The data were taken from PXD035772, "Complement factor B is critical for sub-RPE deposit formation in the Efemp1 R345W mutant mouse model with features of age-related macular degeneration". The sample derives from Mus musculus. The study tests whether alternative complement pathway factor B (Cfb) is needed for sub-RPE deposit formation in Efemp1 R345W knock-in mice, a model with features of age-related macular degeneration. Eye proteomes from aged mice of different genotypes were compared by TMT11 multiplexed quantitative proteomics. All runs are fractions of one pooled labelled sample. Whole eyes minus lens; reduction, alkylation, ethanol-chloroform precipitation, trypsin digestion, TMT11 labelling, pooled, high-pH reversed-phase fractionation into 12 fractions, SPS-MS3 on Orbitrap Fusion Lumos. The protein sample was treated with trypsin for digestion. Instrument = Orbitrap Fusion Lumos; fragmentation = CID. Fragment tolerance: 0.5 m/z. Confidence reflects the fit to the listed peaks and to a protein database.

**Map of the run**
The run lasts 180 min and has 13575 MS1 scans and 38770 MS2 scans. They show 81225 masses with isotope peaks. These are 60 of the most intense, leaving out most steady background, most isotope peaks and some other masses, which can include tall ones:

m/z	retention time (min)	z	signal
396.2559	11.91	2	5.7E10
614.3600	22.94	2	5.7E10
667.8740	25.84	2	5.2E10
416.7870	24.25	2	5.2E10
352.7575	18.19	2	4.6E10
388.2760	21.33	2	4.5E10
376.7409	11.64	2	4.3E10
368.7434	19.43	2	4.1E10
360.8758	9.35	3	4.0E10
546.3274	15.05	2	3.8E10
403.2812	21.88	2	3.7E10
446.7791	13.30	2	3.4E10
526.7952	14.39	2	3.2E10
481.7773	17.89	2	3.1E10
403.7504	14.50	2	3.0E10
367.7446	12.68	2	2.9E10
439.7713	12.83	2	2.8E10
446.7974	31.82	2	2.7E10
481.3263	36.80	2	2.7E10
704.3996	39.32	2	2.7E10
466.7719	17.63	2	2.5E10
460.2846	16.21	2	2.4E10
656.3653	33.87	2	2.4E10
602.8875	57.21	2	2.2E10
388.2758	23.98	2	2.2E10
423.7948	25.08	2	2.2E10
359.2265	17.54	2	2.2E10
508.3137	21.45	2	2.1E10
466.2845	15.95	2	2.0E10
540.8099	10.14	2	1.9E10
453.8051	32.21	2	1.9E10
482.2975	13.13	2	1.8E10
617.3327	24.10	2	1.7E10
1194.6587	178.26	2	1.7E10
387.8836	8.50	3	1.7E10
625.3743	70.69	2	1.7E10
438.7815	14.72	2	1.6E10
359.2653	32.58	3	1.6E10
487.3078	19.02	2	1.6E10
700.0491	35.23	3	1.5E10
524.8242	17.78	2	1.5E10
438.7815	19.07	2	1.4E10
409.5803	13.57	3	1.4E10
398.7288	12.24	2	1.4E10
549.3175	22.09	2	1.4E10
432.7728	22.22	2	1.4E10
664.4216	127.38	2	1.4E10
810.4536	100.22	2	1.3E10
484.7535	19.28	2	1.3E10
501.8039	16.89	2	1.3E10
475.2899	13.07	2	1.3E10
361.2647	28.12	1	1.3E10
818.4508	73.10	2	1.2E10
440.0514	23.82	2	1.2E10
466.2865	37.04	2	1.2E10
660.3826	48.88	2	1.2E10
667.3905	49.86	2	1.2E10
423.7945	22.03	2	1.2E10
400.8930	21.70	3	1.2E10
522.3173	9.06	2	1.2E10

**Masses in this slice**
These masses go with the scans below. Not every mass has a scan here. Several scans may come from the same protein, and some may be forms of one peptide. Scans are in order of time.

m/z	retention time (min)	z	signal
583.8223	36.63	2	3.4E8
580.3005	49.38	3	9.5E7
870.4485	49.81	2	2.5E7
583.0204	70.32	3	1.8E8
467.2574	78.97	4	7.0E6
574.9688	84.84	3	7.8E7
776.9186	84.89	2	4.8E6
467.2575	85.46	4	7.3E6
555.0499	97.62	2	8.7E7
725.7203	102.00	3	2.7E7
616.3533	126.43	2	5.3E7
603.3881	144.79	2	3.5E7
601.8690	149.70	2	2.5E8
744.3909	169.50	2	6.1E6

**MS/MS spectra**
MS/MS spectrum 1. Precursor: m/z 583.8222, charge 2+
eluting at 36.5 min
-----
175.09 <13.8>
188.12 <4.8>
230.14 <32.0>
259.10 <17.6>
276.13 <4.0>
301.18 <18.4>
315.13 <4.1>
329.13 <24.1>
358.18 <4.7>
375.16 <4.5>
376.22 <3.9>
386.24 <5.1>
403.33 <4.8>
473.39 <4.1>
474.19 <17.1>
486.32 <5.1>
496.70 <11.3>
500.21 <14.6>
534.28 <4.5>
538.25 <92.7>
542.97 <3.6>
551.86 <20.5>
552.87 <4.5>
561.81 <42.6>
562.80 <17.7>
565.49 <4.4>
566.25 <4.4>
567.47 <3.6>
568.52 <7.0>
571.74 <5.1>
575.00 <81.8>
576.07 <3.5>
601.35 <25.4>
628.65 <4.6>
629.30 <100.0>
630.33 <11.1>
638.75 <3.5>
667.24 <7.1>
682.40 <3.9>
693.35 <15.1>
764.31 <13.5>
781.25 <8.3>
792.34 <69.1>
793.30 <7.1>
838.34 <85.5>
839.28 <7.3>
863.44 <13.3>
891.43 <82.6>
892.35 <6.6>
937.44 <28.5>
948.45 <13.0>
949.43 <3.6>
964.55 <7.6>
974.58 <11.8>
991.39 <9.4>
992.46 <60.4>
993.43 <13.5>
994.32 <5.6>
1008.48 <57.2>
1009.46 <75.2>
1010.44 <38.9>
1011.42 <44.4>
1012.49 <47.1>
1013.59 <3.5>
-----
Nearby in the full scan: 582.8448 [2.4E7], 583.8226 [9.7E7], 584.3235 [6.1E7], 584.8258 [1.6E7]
Top candidate: (+229.16)-VGNEYVTR, probability 99%
Protein: Myosin, heavy chain 15 (Myh15, E9Q264)
Explained peaks:
175.09	y1
276.13	y2
375.16	y3
538.25	y4
667.24	y5
781.25	y6
838.34	y7
329.13	b1
386.24	b2
500.21	b3
629.30	b4
792.34	b5
891.43	b6
992.46	b7
259.10	y2-NH3
301.18	a1
863.44	a6
964.55	a7
764.31	y6-NH3 or a5
575.00	p-H2O 2+
630.33	b4 isotope
793.30	b5 isotope
839.28	y7 isotope
892.35	b6 isotope
993.43	b7 isotope

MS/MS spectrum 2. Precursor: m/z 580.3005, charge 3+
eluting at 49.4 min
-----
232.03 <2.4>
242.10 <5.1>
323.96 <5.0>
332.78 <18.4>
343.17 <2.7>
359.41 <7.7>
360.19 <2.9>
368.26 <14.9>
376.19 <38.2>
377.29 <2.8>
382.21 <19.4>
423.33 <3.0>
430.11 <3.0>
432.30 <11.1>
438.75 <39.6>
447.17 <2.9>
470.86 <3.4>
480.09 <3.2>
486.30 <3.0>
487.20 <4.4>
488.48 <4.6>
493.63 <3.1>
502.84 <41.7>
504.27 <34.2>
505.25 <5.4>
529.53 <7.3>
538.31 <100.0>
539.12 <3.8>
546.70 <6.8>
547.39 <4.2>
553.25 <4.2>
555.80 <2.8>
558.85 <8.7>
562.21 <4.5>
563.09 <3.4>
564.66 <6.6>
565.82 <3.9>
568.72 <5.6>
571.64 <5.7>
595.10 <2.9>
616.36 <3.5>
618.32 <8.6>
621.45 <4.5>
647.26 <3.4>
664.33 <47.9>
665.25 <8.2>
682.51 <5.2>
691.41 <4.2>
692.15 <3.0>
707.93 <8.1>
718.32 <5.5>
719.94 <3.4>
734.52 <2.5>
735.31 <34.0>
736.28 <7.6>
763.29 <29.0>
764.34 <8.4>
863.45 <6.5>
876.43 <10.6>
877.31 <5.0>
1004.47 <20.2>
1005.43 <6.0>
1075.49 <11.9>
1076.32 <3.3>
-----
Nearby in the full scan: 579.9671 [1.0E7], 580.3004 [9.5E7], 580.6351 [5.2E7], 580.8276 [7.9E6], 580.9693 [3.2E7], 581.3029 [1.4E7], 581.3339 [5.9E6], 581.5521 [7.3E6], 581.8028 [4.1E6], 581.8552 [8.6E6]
Top candidate: (+229.16)-EAGEM(+15.99)LQAC(+57.02)QK(+229.16), probability 99%
Protein: Myosin, heavy chain 15 (Myh15, E9Q264)
Explained peaks:
376.19	y1
504.27	y2
664.33	y3
332.78	y3 2+
735.31	y4
368.26	y4 2+
863.45	y5
432.30	y5 2+
562.21	y7 2+
487.20	b3
616.36	b4
763.29	b5
382.21	b5 2+
876.43	b6
438.75	b6 2+
1004.47	b7
502.84	b7 2+
1075.49	b8
538.31	b8 2+
486.30	y2-H2O
718.32	y4-NH3
377.29	y1 isotope
505.25	y2 isotope
665.25	y3 isotope
736.28	y4 isotope
764.34	b5 isotope
877.31	b6 isotope
1005.43	b7 isotope
1076.32	b8 isotope

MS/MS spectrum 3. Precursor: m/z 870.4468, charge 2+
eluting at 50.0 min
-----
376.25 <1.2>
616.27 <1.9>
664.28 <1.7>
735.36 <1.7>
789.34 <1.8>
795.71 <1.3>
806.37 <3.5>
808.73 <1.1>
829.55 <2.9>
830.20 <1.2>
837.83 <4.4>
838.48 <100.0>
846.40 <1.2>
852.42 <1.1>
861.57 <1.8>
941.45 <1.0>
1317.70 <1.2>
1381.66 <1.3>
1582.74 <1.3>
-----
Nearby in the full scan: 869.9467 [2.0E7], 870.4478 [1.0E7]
Top candidate: (+229.16)-EAGEM(+15.99)LQAC(+57.02)QK(+229.16) as its M+1 isotope, probability 85%; alternatively something unlisted, probability 15%
Protein: Myosin, heavy chain 15 (Myh15, E9Q264)
Explained peaks:
376.25	y1
664.28	y3
616.27	b4

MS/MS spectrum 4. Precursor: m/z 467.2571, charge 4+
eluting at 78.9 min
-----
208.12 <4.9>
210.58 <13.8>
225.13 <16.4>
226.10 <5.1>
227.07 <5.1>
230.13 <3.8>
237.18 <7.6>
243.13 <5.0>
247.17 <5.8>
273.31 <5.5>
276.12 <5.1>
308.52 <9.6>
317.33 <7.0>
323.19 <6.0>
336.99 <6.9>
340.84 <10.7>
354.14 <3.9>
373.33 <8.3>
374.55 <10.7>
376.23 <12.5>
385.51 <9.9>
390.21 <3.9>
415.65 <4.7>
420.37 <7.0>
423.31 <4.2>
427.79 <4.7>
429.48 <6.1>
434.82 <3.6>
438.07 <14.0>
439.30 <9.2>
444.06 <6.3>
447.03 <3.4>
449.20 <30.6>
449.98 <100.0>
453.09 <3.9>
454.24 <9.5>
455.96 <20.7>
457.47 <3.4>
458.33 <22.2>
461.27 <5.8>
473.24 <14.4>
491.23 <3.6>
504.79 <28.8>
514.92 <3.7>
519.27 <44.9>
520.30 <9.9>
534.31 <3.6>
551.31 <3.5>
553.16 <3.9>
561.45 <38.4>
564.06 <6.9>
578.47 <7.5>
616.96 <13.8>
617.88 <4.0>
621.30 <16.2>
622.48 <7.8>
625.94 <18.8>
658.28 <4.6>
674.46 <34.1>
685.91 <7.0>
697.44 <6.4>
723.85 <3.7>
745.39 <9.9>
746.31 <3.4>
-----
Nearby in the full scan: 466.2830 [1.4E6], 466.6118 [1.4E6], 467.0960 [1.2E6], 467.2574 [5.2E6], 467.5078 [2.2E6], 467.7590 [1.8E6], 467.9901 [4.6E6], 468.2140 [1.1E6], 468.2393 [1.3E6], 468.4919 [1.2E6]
Top candidate: (+229.16)-W(+3.99)VPEITHHC(+57.02)PK(+229.16), probability 90%
Protein: Cell division control protein 42 homolog (Cdc42, P60766)
Explained peaks:
376.23	y1
473.24	y2
454.24	y5 2+
504.79	y6 2+
561.45	y7 2+
625.94	y8 2+
674.46	y9 2+
449.98	y9 3+
723.85	y10 2+
519.27	b2
745.39	b4
373.33	b4 2+
491.23	a2
520.30	b2 isotope
746.31	b4 isotope

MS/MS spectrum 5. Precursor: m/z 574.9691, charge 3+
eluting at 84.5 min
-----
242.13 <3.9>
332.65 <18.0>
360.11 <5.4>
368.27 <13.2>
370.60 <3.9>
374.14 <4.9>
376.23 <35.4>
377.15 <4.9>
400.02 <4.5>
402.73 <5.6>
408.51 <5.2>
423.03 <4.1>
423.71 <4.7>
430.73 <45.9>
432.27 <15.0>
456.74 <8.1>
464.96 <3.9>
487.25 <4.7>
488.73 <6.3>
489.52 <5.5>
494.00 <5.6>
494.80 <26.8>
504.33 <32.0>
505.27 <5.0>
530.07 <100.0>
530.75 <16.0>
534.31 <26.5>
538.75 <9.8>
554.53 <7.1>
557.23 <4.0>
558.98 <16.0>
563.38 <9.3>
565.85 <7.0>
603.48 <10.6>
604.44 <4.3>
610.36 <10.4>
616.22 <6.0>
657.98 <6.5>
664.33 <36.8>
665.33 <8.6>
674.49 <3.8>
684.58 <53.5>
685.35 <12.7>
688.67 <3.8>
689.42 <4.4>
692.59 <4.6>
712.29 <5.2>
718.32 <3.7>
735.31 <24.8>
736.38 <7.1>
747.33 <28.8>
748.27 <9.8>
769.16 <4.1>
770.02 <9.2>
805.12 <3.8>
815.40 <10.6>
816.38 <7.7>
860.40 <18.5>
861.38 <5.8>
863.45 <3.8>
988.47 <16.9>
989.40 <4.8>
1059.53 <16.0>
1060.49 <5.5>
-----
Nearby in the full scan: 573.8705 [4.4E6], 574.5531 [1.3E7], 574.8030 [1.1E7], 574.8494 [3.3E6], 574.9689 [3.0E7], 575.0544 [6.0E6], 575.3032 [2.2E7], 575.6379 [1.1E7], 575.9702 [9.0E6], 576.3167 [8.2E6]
Against scan 2, this peptide measures about 15.99 Da lighter. The peaks in common include scan 2's y1, y2, y3, y3 2+, y4, y4 2+, y5 and y5 2+. Moved by the same mass, divided by the ion's charge: scan 2's b5 to 747.33, b5 2+ to 374.14, b6 to 860.40, b6 2+ to 430.73, b7 to 988.47.
Top candidate: (+229.16)-EAGEMLQAC(+57.02)QK(+229.16), probability 99%
Protein: Myosin, heavy chain 15 (Myh15, E9Q264)
Explained peaks:
376.23	y1
504.33	y2
664.33	y3
332.65	y3 2+
735.31	y4
368.27	y4 2+
863.45	y5
432.27	y5 2+
488.73	y6 2+
616.22	b4
747.33	b5
374.14	b5 2+
860.40	b6
430.73	b6 2+
988.47	b7
494.80	b7 2+
1059.53	b8
530.07	b8 2+
718.32	y4-NH3
377.15	y1 isotope
505.27	y2 isotope
665.33	y3 isotope
736.38	y4 isotope
748.27	b5 isotope
861.38	b6 isotope
989.40	b7 isotope
1060.49	b8 isotope

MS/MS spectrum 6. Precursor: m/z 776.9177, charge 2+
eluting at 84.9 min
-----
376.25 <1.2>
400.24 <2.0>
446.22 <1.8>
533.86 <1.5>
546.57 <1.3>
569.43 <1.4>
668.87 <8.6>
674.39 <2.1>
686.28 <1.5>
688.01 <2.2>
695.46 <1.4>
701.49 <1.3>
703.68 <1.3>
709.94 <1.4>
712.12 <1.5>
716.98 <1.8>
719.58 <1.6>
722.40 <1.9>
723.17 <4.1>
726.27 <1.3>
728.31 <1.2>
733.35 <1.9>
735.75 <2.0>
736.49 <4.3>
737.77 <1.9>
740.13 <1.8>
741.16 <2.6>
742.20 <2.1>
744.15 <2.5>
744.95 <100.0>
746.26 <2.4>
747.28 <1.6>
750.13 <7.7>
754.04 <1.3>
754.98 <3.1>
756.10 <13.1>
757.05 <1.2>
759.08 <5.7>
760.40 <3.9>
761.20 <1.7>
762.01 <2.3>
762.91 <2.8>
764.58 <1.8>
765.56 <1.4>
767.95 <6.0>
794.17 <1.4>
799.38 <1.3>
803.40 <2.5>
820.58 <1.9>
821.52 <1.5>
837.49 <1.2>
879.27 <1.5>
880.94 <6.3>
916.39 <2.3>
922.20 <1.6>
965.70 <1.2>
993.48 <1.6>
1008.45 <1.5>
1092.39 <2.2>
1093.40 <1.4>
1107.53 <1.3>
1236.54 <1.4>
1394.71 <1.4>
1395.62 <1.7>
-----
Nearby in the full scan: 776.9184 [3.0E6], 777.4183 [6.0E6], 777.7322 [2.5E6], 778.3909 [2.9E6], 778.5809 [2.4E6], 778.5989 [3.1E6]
Top candidate: (+229.16)-SEVEELM(+15.99)NK(+229.16), probability 90%
Protein: Rho GTPase-activating protein 10 (Arhgap10, Q6Y5D8)
Explained peaks:
674.39	b4
803.40	b5
916.39	b6
767.95	p-H2O 2+

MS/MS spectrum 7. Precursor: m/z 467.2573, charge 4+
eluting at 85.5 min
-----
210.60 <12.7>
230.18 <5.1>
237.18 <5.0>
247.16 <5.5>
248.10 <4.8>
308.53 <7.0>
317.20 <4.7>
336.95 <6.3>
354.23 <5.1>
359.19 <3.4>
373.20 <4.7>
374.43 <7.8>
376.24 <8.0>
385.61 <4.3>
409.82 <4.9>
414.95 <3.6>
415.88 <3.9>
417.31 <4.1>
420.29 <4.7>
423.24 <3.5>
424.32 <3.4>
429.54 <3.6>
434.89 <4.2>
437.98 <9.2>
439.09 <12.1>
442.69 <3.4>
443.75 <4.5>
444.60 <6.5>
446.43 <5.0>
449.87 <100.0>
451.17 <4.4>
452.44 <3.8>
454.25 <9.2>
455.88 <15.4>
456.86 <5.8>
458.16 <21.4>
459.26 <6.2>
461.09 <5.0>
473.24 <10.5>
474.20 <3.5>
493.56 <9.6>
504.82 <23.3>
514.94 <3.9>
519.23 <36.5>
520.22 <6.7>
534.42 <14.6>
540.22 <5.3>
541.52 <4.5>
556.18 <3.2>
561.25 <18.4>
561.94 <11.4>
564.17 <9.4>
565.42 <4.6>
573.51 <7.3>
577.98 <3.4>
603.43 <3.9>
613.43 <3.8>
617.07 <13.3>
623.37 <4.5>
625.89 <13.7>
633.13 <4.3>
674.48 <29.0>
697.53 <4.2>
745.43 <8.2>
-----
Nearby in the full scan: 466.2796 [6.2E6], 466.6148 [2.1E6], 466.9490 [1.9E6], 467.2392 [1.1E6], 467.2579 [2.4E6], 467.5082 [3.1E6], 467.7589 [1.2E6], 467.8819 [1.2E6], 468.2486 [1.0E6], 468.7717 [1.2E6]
The same precursor as scan 4, but 7 min later. Shared peaks include scan 4's y1, y2, y5 2+, y6 2+, y7 2+, y8 2+, y9 2+ and y9 3+.
Top candidate: (+229.16)-W(+3.99)VPEITHHC(+57.02)PK(+229.16), probability 90%
Protein: Cell division control protein 42 homolog (Cdc42, P60766)
Explained peaks:
376.24	y1
473.24	y2
454.25	y5 2+
504.82	y6 2+
561.25	y7 2+
625.89	y8 2+
674.48	y9 2+
449.87	y9 3+
420.29	b1
519.23	b2
745.43	b4
474.20	y2 isotope
520.22	b2 isotope

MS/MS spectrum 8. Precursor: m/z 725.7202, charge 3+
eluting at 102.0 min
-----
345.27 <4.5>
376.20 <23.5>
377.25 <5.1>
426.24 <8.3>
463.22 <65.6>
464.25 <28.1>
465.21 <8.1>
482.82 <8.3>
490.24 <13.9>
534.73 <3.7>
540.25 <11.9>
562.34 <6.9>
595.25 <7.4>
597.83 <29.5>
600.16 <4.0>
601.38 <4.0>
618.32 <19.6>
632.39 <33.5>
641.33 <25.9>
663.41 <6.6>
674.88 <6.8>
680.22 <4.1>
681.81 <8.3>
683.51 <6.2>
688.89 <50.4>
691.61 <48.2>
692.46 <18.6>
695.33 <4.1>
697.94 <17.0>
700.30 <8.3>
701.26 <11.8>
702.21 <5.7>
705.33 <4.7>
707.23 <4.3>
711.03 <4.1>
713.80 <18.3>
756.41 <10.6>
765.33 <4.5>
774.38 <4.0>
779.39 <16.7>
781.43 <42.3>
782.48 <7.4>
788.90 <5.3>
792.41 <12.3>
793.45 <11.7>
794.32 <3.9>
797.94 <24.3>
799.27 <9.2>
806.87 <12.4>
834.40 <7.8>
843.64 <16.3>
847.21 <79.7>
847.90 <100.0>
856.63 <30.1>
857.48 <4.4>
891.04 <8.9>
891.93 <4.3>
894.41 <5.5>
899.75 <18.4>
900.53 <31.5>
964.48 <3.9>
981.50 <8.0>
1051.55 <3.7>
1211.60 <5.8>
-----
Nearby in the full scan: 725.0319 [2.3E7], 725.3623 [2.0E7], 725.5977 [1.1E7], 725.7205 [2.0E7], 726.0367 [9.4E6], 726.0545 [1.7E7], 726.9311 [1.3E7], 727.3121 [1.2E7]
Top candidate: (+229.16)-DLHQQLDDSIYQNK(+229.16), probability 99%
Protein: Myosin, heavy chain 15 (Myh15, E9Q264)
Explained peaks:
376.20	y1
490.24	y2
618.32	y3
781.43	y4
894.41	y5
981.50	y6
1211.60	y8
345.27	b1
595.25	b3
426.24	b5 2+
482.82	b6 2+
641.33	b9 2+
697.94	b10 2+
779.39	b11 2+
843.64	b12 2+
900.53	b13 2+
601.38	y3-NH3
705.33	b4-H2O
632.39	b9-H2O 2+
688.89	b10-H2O 2+
377.25	y1 isotope
782.48	y4 isotope

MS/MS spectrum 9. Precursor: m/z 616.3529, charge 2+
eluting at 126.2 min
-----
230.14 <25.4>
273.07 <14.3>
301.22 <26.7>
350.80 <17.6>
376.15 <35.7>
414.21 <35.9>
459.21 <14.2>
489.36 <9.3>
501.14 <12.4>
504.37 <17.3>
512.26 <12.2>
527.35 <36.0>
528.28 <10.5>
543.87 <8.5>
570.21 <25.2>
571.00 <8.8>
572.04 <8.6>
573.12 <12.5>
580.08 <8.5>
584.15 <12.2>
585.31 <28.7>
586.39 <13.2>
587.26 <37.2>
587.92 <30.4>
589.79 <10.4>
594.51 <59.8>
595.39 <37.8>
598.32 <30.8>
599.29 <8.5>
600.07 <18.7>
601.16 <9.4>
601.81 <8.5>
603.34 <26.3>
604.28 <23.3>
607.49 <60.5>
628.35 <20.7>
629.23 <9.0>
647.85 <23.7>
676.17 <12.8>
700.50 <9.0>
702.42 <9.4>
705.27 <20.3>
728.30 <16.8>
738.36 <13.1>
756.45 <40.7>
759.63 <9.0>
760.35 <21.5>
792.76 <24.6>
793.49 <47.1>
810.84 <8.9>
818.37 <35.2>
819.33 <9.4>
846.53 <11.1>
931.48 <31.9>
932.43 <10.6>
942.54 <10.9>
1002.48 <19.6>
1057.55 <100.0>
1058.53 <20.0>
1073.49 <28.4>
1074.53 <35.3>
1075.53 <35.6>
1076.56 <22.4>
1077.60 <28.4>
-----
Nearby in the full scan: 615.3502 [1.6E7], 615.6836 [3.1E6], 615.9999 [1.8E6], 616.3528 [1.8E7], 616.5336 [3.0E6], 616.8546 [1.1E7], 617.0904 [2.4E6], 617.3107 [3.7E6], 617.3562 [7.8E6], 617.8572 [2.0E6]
Top candidate: (+229.16)-AILTQWDR, probability 99%
Protein: Flavin-containing monooxygenase 1 (Fmo1, P50285) (or a close relative)
Explained peaks:
604.28	y4
705.27	y5
818.37	y6
931.48	y7
301.22	b1
414.21	b2
527.35	b3
628.35	b4
756.45	b5
942.54	b6
1057.55	b7
459.21	y3-NH3
738.36	b5-H2O
273.07	y2-NH3 or a1
607.49	p-H2O 2+
528.28	b3 isotope
629.23	b4 isotope
819.33	y6 isotope
932.43	y7 isotope
1058.53	b7 isotope

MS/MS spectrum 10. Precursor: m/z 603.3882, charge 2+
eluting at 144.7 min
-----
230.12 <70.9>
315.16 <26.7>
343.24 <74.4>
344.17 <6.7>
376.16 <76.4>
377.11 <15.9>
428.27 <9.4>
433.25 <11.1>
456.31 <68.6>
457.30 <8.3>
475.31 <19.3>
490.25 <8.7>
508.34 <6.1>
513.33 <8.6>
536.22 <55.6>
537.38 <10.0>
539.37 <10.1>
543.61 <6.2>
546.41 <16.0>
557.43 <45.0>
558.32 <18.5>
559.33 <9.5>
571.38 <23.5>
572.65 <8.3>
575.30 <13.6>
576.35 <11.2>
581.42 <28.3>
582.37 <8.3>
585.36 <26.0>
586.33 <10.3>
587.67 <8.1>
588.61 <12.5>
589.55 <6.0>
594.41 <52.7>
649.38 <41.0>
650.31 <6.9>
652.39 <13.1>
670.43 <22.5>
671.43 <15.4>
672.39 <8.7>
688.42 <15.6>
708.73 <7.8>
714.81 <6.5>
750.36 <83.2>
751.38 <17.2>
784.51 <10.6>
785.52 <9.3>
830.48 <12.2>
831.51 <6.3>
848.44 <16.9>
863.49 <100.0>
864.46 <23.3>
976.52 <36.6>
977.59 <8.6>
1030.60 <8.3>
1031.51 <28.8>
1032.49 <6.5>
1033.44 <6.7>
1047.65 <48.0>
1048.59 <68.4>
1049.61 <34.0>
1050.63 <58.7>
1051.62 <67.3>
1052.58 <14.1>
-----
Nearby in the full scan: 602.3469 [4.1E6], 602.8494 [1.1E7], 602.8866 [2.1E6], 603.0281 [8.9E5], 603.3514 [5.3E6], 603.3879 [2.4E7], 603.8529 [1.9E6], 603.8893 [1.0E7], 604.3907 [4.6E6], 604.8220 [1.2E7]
Top candidate: unassigned

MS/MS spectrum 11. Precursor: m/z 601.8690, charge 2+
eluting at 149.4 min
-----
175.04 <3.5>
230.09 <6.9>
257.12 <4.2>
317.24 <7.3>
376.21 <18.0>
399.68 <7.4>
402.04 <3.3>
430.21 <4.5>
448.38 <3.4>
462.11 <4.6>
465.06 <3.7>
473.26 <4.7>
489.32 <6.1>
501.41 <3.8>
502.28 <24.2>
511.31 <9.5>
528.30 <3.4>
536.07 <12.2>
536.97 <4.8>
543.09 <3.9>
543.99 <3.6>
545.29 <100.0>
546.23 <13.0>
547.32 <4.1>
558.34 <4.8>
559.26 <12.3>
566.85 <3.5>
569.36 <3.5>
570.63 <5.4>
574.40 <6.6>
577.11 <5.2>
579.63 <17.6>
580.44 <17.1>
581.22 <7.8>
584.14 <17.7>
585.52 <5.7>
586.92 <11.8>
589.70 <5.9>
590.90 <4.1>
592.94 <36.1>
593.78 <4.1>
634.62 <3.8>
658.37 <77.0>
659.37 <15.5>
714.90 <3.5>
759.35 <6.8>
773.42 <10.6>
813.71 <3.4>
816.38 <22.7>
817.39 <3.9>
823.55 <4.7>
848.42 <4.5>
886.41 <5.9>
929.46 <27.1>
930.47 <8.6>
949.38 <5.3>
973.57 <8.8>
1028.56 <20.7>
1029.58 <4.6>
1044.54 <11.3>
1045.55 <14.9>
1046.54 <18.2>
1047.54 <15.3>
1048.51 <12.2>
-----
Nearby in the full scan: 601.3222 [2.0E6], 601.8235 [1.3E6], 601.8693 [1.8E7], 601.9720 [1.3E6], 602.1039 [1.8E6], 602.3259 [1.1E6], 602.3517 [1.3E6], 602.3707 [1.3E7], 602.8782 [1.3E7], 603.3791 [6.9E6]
Top candidate: (+229.16)-SLDLTGIVR, probability 99%
Protein: Guanylyl cyclase-activating protein 1 (Guca1a, P43081)
Explained peaks:
175.04	y1
658.37	y6
773.42	y7
886.41	y8
317.24	b1
430.21	b2
759.35	b5
816.38	b6
929.46	b7
1028.56	b8
257.12	y2-NH3
528.30	y5-NH3
545.29	y5 or b3
592.94	p-H2O 2+
659.37	y6 isotope
817.39	b6 isotope
930.47	b7 isotope
1029.58	b8 isotope

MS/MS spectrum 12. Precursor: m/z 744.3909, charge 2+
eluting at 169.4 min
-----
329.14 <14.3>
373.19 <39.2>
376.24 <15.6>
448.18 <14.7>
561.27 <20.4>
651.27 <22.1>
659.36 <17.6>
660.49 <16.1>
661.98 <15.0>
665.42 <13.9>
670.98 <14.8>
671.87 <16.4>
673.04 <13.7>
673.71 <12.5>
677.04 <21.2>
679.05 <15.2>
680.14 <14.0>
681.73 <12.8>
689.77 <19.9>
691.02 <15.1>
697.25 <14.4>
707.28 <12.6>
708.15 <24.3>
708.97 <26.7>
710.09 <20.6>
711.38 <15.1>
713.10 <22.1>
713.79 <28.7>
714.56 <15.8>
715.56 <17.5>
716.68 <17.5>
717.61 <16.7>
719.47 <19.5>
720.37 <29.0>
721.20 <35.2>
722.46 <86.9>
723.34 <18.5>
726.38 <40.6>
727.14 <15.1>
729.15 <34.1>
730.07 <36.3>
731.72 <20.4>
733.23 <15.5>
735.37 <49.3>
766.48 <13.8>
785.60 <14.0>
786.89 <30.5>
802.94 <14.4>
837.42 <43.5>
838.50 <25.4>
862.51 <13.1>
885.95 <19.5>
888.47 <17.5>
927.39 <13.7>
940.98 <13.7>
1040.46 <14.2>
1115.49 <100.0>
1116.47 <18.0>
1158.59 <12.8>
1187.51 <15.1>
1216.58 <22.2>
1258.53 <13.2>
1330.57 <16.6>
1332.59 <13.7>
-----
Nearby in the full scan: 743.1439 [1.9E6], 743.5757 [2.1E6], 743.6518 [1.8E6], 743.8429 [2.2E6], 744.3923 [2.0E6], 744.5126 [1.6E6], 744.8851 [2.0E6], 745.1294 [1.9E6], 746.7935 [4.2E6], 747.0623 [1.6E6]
Top candidate: (+229.16)-AFLFEYDTPR, probability 99%
Protein: P2X purinoceptor (P2rx4, Q9Z257)
Explained peaks:
373.19	y3
651.27	y5
927.39	y7
1040.46	y8
1187.51	y9
448.18	b2
561.27	b3
837.42	b5
1115.49	b7
1216.58	b8
735.37	p-H2O 2+
838.50	b5 isotope
1116.47	b7 isotope

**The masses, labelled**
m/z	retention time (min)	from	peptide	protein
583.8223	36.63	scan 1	(+229.16)-VGNEYVTR	Myh15
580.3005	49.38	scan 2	(+229.16)-EAGEM(+15.99)LQAC(+57.02)QK(+229.16)	Myh15
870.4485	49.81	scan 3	(+229.16)-EAGEM(+15.99)LQAC(+57.02)QK(+229.16) as its M+1 isotope	Myh15
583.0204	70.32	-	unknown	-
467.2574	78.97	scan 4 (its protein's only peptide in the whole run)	(+229.16)-W(+3.99)VPEITHHC(+57.02)PK(+229.16)	Cdc42 (rests on one peptide)
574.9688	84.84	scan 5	(+229.16)-EAGEMLQAC(+57.02)QK(+229.16)	Myh15
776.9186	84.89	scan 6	(+229.16)-SEVEELM(+15.99)NK(+229.16)	Arhgap10
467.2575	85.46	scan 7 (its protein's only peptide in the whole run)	(+229.16)-W(+3.99)VPEITHHC(+57.02)PK(+229.16)	Cdc42 (rests on one peptide)
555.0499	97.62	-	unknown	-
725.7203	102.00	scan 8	(+229.16)-DLHQQLDDSIYQNK(+229.16)	Myh15
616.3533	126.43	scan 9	(+229.16)-AILTQWDR	Fmo1 (or a close relative)
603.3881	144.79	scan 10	unknown	-
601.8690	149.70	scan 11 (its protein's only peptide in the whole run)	(+229.16)-SLDLTGIVR	Guca1a (rests on one peptide)
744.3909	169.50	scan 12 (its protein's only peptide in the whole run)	(+229.16)-AFLFEYDTPR	P2rx4 (rests on one peptide)

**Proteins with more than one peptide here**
- Scans 1, 2, 3, 5 and 8: 3 peptides of Myosin, heavy chain 15 (Myh15, E9Q264). These scans cover residues 397-404, 1643-1656 and 1731-1741 of its 1925 residues.